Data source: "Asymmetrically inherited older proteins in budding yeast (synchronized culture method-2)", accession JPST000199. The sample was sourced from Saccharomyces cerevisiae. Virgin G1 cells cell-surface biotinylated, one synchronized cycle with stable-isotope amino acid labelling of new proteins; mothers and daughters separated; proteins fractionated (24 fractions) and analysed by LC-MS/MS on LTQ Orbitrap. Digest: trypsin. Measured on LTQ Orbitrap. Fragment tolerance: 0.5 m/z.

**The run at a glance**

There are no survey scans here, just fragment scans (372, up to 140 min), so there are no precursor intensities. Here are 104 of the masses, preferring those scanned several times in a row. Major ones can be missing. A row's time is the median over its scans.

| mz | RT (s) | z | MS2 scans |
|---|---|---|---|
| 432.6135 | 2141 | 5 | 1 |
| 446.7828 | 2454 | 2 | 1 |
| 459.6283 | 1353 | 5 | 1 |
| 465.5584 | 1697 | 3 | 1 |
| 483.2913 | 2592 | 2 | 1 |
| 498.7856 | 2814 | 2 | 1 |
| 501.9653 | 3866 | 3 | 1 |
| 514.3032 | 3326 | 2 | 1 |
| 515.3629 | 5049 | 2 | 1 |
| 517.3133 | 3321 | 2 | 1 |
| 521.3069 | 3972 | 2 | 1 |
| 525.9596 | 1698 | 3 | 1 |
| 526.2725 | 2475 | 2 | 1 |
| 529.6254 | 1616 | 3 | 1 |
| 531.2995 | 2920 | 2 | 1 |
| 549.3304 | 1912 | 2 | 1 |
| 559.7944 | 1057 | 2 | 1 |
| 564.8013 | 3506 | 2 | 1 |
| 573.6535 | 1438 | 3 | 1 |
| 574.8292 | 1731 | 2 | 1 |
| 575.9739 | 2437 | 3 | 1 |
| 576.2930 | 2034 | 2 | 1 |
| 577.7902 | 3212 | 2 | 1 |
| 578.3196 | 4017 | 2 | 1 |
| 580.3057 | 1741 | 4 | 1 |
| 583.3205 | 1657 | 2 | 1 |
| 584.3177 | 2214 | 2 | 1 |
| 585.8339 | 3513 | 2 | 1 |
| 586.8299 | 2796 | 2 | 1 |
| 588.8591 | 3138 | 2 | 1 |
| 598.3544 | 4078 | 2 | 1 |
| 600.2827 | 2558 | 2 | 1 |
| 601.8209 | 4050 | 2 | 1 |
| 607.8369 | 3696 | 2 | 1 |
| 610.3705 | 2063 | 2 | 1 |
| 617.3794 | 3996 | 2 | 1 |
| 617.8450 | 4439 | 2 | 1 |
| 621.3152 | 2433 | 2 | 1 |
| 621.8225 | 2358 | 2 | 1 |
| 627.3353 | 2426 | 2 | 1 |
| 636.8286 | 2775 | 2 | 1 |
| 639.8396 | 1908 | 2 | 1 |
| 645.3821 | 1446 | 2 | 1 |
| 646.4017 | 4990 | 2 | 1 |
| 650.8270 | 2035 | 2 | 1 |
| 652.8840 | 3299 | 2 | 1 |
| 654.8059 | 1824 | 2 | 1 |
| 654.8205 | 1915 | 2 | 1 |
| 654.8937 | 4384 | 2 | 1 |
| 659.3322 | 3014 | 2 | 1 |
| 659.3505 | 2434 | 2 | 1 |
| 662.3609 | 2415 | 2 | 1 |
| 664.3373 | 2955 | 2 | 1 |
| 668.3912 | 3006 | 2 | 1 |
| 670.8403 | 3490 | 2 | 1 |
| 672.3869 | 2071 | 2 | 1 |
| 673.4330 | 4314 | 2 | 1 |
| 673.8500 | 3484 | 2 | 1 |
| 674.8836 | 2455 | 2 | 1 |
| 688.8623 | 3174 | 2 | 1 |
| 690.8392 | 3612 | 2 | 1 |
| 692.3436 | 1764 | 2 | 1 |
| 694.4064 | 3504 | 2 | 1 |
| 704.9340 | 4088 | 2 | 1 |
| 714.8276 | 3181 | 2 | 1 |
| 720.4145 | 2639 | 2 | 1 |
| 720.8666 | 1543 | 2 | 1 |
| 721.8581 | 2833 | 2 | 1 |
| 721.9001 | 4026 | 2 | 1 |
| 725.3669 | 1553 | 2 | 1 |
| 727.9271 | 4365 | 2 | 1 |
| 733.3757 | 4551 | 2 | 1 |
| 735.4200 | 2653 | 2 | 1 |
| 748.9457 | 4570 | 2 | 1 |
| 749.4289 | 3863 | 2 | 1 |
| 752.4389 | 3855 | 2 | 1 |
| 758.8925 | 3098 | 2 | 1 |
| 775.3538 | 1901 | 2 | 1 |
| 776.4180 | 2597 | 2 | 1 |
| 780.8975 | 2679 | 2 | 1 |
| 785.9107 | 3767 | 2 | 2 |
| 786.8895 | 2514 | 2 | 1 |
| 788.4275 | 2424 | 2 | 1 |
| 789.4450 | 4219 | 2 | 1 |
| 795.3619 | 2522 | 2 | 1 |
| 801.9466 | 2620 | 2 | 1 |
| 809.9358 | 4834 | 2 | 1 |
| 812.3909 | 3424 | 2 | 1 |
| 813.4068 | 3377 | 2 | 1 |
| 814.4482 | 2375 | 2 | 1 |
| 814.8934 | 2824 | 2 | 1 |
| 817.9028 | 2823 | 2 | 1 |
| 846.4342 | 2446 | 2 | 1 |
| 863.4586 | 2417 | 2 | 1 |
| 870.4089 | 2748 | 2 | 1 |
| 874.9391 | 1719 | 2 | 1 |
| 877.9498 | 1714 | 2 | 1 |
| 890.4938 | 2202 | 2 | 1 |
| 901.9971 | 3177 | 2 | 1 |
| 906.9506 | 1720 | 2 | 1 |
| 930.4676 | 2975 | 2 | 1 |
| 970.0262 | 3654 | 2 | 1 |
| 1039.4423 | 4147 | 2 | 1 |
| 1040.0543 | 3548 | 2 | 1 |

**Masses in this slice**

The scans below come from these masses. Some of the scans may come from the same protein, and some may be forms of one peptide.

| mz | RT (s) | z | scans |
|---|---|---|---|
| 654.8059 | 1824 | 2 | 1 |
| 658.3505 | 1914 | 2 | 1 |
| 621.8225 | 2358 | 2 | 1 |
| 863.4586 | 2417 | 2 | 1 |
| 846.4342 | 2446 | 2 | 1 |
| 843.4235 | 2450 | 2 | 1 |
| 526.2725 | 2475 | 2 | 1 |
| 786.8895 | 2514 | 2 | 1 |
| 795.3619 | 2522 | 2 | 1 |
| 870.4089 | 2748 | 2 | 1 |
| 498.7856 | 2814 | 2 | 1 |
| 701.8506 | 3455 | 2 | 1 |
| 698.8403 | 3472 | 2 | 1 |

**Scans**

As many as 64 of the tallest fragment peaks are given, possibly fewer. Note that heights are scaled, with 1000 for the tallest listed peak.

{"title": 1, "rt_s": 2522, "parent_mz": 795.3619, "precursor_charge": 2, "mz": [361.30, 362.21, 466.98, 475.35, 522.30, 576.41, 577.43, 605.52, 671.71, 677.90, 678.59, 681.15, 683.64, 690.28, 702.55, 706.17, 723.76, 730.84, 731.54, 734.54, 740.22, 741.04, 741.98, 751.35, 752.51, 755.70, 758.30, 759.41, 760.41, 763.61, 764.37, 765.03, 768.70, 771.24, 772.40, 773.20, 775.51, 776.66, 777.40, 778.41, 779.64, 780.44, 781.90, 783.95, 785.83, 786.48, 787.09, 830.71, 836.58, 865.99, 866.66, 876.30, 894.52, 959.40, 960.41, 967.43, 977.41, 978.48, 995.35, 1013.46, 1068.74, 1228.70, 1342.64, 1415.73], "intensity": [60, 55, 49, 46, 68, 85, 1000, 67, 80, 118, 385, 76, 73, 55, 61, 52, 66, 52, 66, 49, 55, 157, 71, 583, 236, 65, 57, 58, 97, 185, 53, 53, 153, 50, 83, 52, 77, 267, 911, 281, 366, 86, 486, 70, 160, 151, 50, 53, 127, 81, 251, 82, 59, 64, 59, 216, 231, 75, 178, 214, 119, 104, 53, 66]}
Ions assigned: 577.43 [y(4)], 678.59 [y(5) +T], 779.64 [y(6) +T], 866.66 [y(7) +S], 967.43 [y(8) +T], 1068.74 [y(9) +T], 1228.70 [y(10) +C(+57.02)], 1342.64 [y(11) +N], 522.30 [b(4)], 1013.46 [b(9)], 894.52 [b(8)-H2O], 995.35 [b(9)-H2O], 786.48 [parent-H2O(2+)]
ID: C(+57.02)SNC(+57.02)TTSTTPLWR(+6.02) (confidence 99%)
Source protein: Transcriptional regulatory protein GAT1 (GAT1, P43574)

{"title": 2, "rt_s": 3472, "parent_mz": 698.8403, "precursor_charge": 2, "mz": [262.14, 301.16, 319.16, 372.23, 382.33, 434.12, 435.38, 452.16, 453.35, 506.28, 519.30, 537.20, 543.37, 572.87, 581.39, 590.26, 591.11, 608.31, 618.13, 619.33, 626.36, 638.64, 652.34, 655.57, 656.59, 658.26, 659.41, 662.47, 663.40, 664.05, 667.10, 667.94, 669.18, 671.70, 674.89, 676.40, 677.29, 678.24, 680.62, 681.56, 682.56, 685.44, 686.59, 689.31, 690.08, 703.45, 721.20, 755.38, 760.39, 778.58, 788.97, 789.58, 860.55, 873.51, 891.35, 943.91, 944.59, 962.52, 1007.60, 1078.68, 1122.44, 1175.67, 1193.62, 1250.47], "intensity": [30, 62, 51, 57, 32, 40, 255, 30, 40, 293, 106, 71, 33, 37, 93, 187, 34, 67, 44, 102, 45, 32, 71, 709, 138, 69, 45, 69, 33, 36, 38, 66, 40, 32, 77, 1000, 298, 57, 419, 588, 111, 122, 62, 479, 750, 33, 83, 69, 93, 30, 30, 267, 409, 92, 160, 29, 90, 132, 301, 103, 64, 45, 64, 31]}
Ions assigned: 435.38 [y(4)], 506.28 [y(5) +A], 619.33 [y(6) +I], 676.40 [y(7) +G], 789.58 [y(8) +L], 860.55 [y(9) +A], 1007.60 [y(10) +F], 1078.68 [y(11) +A], 319.16 [b(3) +C(+57.02)GT], 537.20 [b(5) +AF], 608.31 [b(6) +A], 891.35 [b(9) +LGI], 962.52 [b(10) +A], 1122.44 [b(11) +C(+57.02)], 1193.62 [b(12) +A], 581.39 [y(12)-H2O(2+)], 301.16 [b(3)-H2O], 372.23 [b(4)-H2O], 519.30 [b(5)-H2O], 590.26 [b(6)-H2O], 703.45 [b(7)-H2O], 760.39 [b(8)-H2O], 873.51 [b(9)-H2O], 944.59 [b(10)-H2O], 1175.67 [b(12)-H2O], 690.08 [parent-H2O(2+)], 591.11 [b(6)-H2O 13C], 677.29 [y(7) 13C]
ID: C(+57.02)GTAFALGIAC(+57.02)AGK (confidence 99%)
Source protein: 26S proteasome regulatory subunit RPN2 (RPN2, P32565)

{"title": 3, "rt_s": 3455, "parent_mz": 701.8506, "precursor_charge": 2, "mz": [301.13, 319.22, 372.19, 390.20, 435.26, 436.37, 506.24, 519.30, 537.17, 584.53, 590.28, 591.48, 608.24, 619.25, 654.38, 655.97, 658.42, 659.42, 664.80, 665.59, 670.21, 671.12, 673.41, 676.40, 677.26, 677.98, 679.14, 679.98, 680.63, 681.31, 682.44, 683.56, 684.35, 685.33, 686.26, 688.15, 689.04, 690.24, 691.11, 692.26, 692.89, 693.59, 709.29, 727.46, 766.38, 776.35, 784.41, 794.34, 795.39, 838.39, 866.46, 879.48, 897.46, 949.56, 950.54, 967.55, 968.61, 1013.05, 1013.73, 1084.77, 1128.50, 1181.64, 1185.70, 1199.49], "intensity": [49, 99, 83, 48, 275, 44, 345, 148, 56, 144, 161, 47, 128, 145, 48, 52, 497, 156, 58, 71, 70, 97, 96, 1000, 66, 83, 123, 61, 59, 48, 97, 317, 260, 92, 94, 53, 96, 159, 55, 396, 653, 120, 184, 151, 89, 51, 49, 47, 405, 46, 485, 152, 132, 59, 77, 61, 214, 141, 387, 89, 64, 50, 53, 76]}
Compared with scan 2, this peptide measures about 6.02 Da heavier. Recurring here: that scan's b(3), b(5) and b(6). Shifted by that mass: scan 2's y(7) to 682.44, y(8) to 795.39, y(9) to 866.46, y(10) to 1013.73, y(11) to 1084.77.
Ions assigned: 682.44 [y(7)], 795.39 [y(8) +L], 866.46 [y(9) +A], 1013.73 [y(10) +F], 1084.77 [y(11) +A], 1185.70 [y(12) +T], 319.22 [b(3) +C(+57.02)GT], 390.20 [b(4) +A], 537.17 [b(5) +F], 608.24 [b(6) +A], 584.53 [y(12)-H2O(2+)], 301.13 [b(3)-H2O], 372.19 [b(4)-H2O], 519.30 [b(5)-H2O], 590.28 [b(6)-H2O], 692.89 [parent-H2O(2+)]
ID: C(+57.02)GTAFALGIAC(+57.02)AGK(+6.02) (confidence 85%); else something unlisted (confidence 15%)
Source protein: 26S proteasome regulatory subunit RPN2 (RPN2, P32565)

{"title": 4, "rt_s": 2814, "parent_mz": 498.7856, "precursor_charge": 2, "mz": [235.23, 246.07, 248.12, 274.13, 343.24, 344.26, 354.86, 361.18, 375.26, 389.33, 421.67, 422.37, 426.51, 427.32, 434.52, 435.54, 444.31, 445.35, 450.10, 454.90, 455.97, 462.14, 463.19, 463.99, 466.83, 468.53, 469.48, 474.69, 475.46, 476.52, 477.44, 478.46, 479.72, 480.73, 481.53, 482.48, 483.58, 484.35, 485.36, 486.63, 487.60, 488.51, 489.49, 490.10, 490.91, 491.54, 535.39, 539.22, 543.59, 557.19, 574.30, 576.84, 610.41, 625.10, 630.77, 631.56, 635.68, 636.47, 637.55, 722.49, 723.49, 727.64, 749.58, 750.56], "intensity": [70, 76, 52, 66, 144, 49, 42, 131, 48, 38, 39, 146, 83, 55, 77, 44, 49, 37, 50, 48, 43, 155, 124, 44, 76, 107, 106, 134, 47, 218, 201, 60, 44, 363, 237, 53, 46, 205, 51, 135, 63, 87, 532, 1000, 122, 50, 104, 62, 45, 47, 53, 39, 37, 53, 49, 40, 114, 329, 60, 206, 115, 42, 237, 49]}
Ions assigned: 422.37 [y(3) +QLR(+6.02)], 535.39 [y(4) +I], 636.47 [y(5) +T], 749.58 [y(6) +I], 248.12 [b(2) +C(+57.02)S], 361.18 [b(3) +I], 462.14 [b(4) +T], 343.24 [b(3)-H2O], 444.31 [b(4)-H2O], 490.10 [parent-H2O(2+)], 637.55 [y(5) 13C], 750.56 [y(6) 13C]
ID: C(+57.02)SITIQLR(+6.02) (confidence 95%)
Source protein: Chromatin structure-remodeling complex protein RSC6 (RSC6, P25632)

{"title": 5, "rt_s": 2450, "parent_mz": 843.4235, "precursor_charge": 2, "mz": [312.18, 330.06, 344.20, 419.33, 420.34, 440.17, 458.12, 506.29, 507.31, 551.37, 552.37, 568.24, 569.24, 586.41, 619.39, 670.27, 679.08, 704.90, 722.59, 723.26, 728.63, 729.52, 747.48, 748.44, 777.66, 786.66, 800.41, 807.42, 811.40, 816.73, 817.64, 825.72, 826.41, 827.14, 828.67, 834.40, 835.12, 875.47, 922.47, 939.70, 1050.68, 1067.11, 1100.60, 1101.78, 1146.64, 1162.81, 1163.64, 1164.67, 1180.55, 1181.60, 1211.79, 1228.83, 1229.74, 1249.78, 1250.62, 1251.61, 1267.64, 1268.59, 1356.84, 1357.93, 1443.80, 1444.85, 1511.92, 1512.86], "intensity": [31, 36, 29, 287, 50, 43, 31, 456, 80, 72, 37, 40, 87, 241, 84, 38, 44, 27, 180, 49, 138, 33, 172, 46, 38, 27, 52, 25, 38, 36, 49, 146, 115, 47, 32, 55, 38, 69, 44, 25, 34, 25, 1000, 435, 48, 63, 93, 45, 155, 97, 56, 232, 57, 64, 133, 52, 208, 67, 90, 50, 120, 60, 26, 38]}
Ions assigned: 419.33 [y(3) +PFR], 506.29 [y(4) +S], 619.39 [y(5) +L], 747.48 [y(6) +Q], 875.47 [y(7) +Q], 1100.60 [y(9) +PQ], 1228.83 [y(10) +Q], 1356.84 [y(11) +Q], 679.08 [y(11)(2+)], 1443.80 [y(12) +S], 722.59 [y(12)(2+)], 330.06 [b(3) +NQS], 458.12 [b(4) +Q], 586.41 [b(5) +Q], 811.40 [b(7) +PQ], 1180.55 [b(10) +QQL], 1267.64 [b(11) +S], 1511.92 [b(13) +PF], 312.18 [b(3)-H2O], 440.17 [b(4)-H2O], 568.24 [b(5)-H2O], 569.24 [b(5)-NH3], 922.47 [b(8)-NH3], 1163.64 [b(10)-NH3], 1249.78 [b(11)-H2O], 1250.62 [b(11)-NH3], 420.34 [y(3) 13C], 507.31 [y(4) 13C], 748.44 [y(6) 13C], 1101.78 [y(9) 13C], 1164.67 [b(10)-NH3 13C], 1181.60 [b(10) 13C], 1229.74 [y(10) 13C], 1251.61 [b(11)-NH3 13C], 1268.59 [b(11) 13C], 1357.93 [y(11) 13C], 1444.85 [y(12) 13C]
ID: NQSQQPQQQLSPFR (confidence 99%)
Source protein: Protein SSD1 (SSD1, P24276)

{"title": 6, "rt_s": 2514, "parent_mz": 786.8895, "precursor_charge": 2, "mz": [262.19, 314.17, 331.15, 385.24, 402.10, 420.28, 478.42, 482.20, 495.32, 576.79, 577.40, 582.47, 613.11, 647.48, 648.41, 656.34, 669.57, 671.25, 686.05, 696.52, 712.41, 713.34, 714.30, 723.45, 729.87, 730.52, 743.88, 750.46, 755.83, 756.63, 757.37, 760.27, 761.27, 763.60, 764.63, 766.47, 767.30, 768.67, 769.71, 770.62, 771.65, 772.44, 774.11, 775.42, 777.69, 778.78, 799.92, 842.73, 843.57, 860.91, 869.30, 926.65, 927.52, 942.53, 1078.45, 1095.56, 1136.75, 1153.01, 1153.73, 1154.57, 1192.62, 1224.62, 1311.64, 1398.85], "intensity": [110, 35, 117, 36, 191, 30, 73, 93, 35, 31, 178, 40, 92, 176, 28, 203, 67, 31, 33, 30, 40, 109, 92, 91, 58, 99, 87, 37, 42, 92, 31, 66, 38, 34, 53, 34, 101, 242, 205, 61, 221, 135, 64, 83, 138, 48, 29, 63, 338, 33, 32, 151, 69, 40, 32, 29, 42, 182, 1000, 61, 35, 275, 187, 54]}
Ions assigned: 495.32 [y(4)], 582.47 [y(5) +S], 669.57 [y(6) +S], 756.63 [y(7) +S], 843.57 [y(8) +S], 942.53 [y(9) +V], 1153.73 [y(11) +PN], 577.40 [y(11)(2+)], 1224.62 [y(12) +A], 613.11 [y(12)(2+)], 1311.64 [y(13) +S], 656.34 [y(13)(2+)], 262.19 [b(2) +NF], 420.28 [b(4) +SA], 730.52 [b(7) +PNV], 1078.45 [b(11)], 1192.62 [b(12) +N], 478.42 [y(4)-NH3], 1136.75 [y(11)-NH3], 647.48 [y(13)-H2O(2+)], 331.15 [b(3)-H2O], 712.41 [b(7)-H2O], 713.34 [b(7)-NH3], 1154.57 [y(11) 13C]
ID: NFSAPNVSSSSNSLR(+6.02) (confidence 99%)
Source protein: Serine/threonine-protein kinase PTK2/STK2 (PTK2, P47116)

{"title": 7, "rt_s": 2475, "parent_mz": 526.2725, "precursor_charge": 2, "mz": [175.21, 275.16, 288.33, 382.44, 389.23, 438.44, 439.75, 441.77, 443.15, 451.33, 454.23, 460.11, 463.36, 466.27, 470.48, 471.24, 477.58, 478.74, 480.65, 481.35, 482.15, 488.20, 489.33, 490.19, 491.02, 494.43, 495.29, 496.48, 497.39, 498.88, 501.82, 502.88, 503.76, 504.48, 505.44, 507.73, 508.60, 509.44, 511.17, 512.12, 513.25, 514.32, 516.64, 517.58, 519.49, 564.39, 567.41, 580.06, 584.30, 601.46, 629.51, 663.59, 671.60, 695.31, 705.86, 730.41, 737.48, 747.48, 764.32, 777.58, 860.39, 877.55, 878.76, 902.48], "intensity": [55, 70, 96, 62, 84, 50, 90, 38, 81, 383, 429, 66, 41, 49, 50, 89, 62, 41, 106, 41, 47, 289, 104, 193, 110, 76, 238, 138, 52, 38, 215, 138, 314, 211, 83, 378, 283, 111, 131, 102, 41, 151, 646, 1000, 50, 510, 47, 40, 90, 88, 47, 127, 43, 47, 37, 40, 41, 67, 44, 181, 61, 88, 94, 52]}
Ions assigned: 175.21 [y(1) +R], 288.33 [y(2) +I], 451.33 [y(3) +Y], 564.39 [y(4) +L], 663.59 [y(5) +V], 777.58 [y(6) +N], 275.16 [b(2) +C(+57.02)N], 389.23 [b(3) +N], 488.20 [b(4) +V], 601.46 [b(5) +L], 764.32 [b(6) +Y], 877.55 [b(7) +I], 471.24 [b(4)-NH3], 584.30 [b(5)-NH3], 747.48 [b(6)-NH3], 860.39 [b(7)-NH3], 517.58 [parent-H2O(2+)], 489.33 [b(4) 13C]
ID: C(+57.02)NNVLYIR (confidence 90%)
Source protein: Small nuclear ribonucleoprotein F (SMX3, P54999)

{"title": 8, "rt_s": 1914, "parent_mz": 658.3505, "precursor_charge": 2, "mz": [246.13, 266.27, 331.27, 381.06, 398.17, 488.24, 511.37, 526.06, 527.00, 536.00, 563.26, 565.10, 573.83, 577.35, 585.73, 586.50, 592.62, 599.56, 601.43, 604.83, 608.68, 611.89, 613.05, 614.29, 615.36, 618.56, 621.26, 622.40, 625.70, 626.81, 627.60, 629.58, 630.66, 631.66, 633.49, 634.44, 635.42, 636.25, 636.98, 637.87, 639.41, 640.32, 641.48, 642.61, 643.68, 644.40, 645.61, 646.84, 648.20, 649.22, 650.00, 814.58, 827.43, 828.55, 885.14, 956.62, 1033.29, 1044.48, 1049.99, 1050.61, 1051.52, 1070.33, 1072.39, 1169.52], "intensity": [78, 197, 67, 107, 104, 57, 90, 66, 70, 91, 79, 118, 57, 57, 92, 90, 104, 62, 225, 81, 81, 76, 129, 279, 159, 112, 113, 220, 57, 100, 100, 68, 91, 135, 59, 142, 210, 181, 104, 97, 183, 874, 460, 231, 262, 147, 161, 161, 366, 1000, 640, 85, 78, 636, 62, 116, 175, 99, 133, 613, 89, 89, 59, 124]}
Ions assigned: 266.27 [y(2) +LK(+6.02)], 381.06 [y(3) +D], 956.62 [y(8)], 536.00 [y(9)(2+) +N], 601.43 [y(10)(2+) +M], 246.13 [b(2) +NM], 1050.61 [b(9)], 527.00 [y(9)-H2O(2+)], 563.26 [a(5)], 649.22 [parent-H2O(2+)], 1051.52 [b(9) 13C]
ID: NMNK(+6.02)PC(+57.02)ALDLK(+6.02) (confidence 98%)
Source protein: Inositol hexakisphosphate kinase 1 (KCS1, Q12494)

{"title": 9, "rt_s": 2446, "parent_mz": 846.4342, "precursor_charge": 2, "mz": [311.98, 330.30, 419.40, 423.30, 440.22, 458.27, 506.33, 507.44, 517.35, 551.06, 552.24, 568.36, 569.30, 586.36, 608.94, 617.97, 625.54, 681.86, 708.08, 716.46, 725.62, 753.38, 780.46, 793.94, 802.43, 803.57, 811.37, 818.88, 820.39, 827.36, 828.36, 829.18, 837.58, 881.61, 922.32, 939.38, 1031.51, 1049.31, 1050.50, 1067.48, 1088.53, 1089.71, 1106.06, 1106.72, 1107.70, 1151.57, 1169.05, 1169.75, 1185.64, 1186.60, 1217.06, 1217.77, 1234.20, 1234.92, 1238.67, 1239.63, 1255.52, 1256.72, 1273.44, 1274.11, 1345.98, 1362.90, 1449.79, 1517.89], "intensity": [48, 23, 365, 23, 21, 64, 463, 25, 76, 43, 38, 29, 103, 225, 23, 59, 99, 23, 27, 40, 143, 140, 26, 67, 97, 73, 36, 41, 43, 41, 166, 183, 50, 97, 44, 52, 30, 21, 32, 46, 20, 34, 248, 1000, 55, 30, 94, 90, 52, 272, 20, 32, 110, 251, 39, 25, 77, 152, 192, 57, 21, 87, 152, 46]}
Compared with scan 5, this peptide measures about 6.02 Da heavier. Recurring here: that scan's b(3), b(4), b(5) and b(7). Moved by the same mass: that scan's y(5) to 625.54, y(6) to 753.38, y(7) to 881.61, y(9) to 1106.72, y(10) to 1234.92.
Ions assigned: 625.54 [y(5)], 753.38 [y(6) +Q], 881.61 [y(7) +Q], 1106.72 [y(9) +PQ], 1234.92 [y(10) +Q], 617.97 [y(10)(2+)], 1362.90 [y(11) +Q], 1449.79 [y(12) +S], 725.62 [y(12)(2+)], 330.30 [b(3) +NQS], 458.27 [b(4) +Q], 586.36 [b(5) +Q], 811.37 [b(7) +PQ], 939.38 [b(8) +Q], 1067.48 [b(9) +Q], 1088.53 [y(9)-H2O], 1089.71 [y(9)-NH3], 1217.77 [y(10)-NH3], 440.22 [b(4)-H2O], 568.36 [b(5)-H2O], 569.30 [b(5)-NH3], 1050.50 [b(9)-NH3], 837.58 [parent-H2O(2+)], 1107.70 [y(9) 13C]
ID: NQSQQPQQQLSPFR(+6.02) (confidence 99%)
Source protein: Protein SSD1 (SSD1, P24276)

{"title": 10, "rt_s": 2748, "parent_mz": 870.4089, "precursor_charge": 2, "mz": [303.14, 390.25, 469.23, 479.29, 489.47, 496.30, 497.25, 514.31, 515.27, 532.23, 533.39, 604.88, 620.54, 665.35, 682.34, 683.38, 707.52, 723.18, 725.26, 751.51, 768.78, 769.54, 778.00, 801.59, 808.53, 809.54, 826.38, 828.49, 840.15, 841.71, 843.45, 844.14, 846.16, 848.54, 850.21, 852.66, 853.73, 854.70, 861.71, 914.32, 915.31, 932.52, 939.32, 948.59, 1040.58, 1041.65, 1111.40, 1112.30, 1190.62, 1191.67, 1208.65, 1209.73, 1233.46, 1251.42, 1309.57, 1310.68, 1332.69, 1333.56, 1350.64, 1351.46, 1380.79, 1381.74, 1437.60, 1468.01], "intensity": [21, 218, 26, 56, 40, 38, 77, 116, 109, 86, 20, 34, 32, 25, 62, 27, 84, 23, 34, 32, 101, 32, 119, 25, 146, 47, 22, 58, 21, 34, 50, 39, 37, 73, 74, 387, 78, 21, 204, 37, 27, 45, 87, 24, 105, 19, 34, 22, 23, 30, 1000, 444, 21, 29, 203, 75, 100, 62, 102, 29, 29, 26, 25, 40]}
Ions assigned: 303.14 [y(2) +QR], 390.25 [y(3) +S], 489.47 [y(4) +V], 620.54 [y(5) +M], 707.52 [y(6) +S], 808.53 [y(7) +T], 939.32 [y(8) +M], 1040.58 [y(9) +T], 1208.65 [y(11) +PA], 604.88 [y(11)(2+)], 1309.57 [y(12) +T], 1380.79 [y(13) +A], 778.00 [y(15)(2+) +SS], 532.23 [b(6)], 801.59 [b(9) +PAT], 932.52 [b(10) +M], 1251.42 [b(13) +TSM], 1350.64 [b(14) +V], 1437.60 [b(15) +S], 1190.62 [y(11)-H2O], 1191.67 [y(11)-NH3], 514.31 [b(6)-H2O], 682.34 [b(8)-H2O], 914.32 [b(10)-H2O], 1233.46 [b(13)-H2O], 1332.69 [b(14)-H2O], 861.71 [parent-H2O(2+)], 533.39 [b(6) 13C], 809.54 [y(7) 13C], 1041.65 [y(9) 13C], 1209.73 [y(11) 13C], 1310.68 [y(12) 13C], 1351.46 [b(14) 13C], 1381.74 [y(13) 13C]
ID: NASSATPATMTSMVSQR (confidence 99%)
Source protein: Threonine--tRNA ligase, mitochondrial (MST1, P07236)

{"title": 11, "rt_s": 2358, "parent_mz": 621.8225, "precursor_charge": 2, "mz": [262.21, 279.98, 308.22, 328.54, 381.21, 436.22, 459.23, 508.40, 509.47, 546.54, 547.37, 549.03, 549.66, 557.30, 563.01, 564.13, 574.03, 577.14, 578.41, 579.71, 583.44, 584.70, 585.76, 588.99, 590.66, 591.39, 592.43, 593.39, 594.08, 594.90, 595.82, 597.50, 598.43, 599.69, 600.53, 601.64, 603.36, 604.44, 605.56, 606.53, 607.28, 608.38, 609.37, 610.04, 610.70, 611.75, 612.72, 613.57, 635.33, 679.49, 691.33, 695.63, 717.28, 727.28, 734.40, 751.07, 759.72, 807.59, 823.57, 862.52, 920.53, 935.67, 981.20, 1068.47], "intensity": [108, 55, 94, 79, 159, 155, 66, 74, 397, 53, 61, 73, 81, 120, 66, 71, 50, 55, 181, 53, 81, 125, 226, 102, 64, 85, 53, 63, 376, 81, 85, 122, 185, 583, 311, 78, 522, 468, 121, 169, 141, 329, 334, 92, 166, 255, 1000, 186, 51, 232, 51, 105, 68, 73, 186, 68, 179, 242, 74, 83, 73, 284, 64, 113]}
Ions assigned: 381.21 [y(3) +LSR(+6.02)], 509.47 [y(4) +Q], 608.38 [y(5) +V], 679.49 [y(6) +A], 807.59 [y(7) +Q], 935.67 [y(8) +Q], 308.22 [b(2) +C(+57.02)F], 436.22 [b(3) +Q], 564.13 [b(4) +Q], 635.33 [b(5) +A], 734.40 [b(6) +V], 862.52 [b(7) +Q], 591.39 [y(5)-NH3], 547.37 [b(4)-NH3], 717.28 [b(6)-NH3], 612.72 [parent-H2O(2+)]
ID: C(+57.02)FQQAVQLSR(+6.02) (confidence 99%)
Source protein: 2-hydroxyacyl-CoA lyase (PXP1, P39994)

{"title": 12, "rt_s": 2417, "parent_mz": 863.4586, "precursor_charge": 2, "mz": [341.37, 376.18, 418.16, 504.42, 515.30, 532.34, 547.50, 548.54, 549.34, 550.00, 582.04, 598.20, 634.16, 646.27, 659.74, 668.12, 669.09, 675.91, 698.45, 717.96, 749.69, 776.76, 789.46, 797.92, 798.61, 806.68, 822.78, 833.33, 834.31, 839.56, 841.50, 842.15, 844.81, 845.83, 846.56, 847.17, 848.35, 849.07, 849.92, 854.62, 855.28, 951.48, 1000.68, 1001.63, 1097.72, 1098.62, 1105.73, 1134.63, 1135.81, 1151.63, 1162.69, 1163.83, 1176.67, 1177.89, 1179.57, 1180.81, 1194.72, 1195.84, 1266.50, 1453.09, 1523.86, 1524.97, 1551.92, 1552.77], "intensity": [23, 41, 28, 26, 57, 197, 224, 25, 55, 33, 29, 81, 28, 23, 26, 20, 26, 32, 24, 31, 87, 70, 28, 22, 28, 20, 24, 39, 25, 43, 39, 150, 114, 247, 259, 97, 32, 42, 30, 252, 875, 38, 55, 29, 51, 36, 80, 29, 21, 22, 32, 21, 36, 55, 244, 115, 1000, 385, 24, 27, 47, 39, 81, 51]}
Ions assigned: 547.50 [y(5)], 1000.68 [y(9)], 1097.72 [y(10) +P], 1194.72 [y(11) +P], 598.20 [y(11)(2+)], 749.69 [y(13)(2+) +FR], 376.18 [b(3) +NNF], 532.34 [b(4) +R], 951.48 [b(8)], 1179.57 [b(10) +VE], 1551.92 [b(14)], 1176.67 [y(11)-H2O], 515.30 [b(4)-NH3], 1162.69 [b(10)-NH3], 504.42 [a(4)], 698.45 [a(6)], 1523.86 [a(14)], 854.62 [parent-H2O(2+)], 548.54 [y(5) 13C], 1001.63 [y(9) 13C], 1098.62 [y(10) 13C], 1163.83 [b(10)-NH3 13C], 1195.84 [y(11) 13C], 1552.77 [b(14) 13C]
ID: NNFRPPPQVESSVVR (confidence 99%)
Source protein: Dimethyladenosine transferase (DIM1, P41819)

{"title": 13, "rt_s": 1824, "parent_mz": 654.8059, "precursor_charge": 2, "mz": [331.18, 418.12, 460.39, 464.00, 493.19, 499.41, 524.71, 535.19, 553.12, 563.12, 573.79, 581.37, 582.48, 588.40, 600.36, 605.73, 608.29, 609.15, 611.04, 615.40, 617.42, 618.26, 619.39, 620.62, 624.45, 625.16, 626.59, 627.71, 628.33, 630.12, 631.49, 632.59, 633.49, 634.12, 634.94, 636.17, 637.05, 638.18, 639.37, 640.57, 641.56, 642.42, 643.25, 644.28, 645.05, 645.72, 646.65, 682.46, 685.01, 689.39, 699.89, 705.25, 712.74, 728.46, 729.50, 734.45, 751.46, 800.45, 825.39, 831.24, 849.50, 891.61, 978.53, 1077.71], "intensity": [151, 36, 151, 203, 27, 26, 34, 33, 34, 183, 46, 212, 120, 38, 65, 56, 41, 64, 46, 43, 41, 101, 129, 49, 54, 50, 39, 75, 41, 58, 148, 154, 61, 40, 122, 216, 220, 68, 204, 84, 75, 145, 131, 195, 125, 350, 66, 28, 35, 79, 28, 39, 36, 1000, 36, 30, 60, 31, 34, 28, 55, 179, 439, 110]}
Ions assigned: 460.39 [y(4)], 631.49 [y(6) +GN], 728.46 [y(7) +P], 891.61 [y(8) +Y], 978.53 [y(9) +S], 1077.71 [y(10) +V], 331.18 [b(3) +C(+57.02)AV], 581.37 [b(5) +SY], 849.50 [b(8) +PGN], 645.72 [parent-H2O(2+)], 729.50 [y(7) 13C]
ID: C(+57.02)AVSYPGNPTSR (confidence 90%)
Source protein: Phosphatidate phosphatase APP1 (APP1, P53933)

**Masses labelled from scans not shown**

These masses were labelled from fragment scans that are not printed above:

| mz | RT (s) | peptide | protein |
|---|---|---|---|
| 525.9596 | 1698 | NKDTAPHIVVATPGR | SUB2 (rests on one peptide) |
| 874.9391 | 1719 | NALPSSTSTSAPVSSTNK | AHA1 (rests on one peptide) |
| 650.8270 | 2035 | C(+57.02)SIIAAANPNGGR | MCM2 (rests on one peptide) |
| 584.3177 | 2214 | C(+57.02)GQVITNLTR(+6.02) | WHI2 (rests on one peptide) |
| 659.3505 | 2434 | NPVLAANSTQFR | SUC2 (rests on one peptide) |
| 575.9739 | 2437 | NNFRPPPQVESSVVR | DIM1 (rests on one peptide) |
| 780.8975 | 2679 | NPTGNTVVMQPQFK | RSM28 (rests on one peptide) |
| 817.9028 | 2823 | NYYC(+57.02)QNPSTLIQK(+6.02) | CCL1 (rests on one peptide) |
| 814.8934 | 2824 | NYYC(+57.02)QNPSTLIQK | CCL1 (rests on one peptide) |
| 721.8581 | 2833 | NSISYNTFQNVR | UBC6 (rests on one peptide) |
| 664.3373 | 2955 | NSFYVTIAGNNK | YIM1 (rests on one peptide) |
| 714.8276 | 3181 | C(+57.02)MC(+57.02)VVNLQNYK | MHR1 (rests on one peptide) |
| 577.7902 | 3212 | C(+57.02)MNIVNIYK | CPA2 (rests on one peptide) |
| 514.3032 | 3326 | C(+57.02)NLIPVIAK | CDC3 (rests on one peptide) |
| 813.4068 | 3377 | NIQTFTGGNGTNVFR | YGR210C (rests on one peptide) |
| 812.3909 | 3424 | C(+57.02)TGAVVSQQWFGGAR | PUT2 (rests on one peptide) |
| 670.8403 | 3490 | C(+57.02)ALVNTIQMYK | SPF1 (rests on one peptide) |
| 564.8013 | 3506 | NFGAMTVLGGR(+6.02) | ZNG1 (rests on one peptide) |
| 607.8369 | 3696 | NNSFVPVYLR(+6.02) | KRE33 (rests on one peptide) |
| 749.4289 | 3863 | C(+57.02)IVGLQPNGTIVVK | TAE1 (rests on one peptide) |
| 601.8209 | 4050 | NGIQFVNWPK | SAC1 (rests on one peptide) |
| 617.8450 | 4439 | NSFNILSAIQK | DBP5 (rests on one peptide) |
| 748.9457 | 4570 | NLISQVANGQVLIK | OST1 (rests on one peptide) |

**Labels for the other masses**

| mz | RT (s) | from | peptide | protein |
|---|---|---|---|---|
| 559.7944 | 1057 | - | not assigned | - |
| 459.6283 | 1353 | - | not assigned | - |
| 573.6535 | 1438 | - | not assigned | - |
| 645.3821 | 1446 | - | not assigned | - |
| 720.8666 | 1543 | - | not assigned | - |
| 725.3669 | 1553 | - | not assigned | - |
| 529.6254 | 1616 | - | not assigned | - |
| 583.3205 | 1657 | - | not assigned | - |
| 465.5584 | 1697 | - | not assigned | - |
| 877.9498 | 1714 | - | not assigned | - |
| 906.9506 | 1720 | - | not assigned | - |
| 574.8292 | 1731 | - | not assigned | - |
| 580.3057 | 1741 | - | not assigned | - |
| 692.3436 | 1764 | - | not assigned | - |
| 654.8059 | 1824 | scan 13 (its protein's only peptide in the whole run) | C(+57.02)AVSYPGNPTSR | APP1 (rests on one peptide) |
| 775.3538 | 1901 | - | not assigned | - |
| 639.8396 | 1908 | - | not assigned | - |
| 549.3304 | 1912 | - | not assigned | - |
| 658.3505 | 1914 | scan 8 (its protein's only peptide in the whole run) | NMNK(+6.02)PC(+57.02)ALDLK(+6.02) | KCS1 (rests on one peptide) |
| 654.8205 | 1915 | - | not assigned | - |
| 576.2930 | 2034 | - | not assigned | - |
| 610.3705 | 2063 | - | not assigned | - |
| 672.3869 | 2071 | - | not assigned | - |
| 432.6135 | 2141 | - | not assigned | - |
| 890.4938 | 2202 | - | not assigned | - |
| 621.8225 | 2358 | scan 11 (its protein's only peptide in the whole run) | C(+57.02)FQQAVQLSR(+6.02) | PXP1 (rests on one peptide) |
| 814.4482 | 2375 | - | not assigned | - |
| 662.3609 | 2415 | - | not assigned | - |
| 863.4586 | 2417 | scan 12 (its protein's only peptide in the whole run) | NNFRPPPQVESSVVR | DIM1 (rests on one peptide) |
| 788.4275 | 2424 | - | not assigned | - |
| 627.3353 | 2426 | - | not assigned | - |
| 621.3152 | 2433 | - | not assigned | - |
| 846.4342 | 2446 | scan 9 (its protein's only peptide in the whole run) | NQSQQPQQQLSPFR(+6.02) | SSD1 (rests on one peptide) |
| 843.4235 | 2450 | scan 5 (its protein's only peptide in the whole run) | NQSQQPQQQLSPFR | SSD1 (rests on one peptide) |
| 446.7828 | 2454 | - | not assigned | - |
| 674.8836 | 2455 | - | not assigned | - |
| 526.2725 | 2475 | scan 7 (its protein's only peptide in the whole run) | C(+57.02)NNVLYIR | SMX3 (rests on one peptide) |
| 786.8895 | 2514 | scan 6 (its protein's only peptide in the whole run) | NFSAPNVSSSSNSLR(+6.02) | PTK2 (rests on one peptide) |
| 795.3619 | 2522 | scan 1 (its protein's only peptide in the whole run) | C(+57.02)SNC(+57.02)TTSTTPLWR(+6.02) | GAT1 (rests on one peptide) |
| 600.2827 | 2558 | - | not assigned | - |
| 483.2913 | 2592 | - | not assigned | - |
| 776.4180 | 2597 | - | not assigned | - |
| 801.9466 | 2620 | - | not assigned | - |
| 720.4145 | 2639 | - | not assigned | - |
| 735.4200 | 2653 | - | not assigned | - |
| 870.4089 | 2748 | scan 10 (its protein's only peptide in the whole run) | NASSATPATMTSMVSQR | MST1 (rests on one peptide) |
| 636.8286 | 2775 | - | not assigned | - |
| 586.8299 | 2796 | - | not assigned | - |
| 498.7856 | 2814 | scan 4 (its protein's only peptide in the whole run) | C(+57.02)SITIQLR(+6.02) | RSC6 (rests on one peptide) |
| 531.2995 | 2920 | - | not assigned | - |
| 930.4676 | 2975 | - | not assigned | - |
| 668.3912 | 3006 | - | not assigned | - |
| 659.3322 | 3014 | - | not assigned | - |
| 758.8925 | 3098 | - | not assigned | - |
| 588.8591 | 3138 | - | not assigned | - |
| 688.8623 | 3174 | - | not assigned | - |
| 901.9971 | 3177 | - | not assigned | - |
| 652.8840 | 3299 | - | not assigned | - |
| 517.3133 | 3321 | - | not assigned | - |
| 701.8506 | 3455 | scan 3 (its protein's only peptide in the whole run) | C(+57.02)GTAFALGIAC(+57.02)AGK(+6.02) | RPN2 (rests on one peptide) |
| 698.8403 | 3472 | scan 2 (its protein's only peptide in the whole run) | C(+57.02)GTAFALGIAC(+57.02)AGK | RPN2 (rests on one peptide) |
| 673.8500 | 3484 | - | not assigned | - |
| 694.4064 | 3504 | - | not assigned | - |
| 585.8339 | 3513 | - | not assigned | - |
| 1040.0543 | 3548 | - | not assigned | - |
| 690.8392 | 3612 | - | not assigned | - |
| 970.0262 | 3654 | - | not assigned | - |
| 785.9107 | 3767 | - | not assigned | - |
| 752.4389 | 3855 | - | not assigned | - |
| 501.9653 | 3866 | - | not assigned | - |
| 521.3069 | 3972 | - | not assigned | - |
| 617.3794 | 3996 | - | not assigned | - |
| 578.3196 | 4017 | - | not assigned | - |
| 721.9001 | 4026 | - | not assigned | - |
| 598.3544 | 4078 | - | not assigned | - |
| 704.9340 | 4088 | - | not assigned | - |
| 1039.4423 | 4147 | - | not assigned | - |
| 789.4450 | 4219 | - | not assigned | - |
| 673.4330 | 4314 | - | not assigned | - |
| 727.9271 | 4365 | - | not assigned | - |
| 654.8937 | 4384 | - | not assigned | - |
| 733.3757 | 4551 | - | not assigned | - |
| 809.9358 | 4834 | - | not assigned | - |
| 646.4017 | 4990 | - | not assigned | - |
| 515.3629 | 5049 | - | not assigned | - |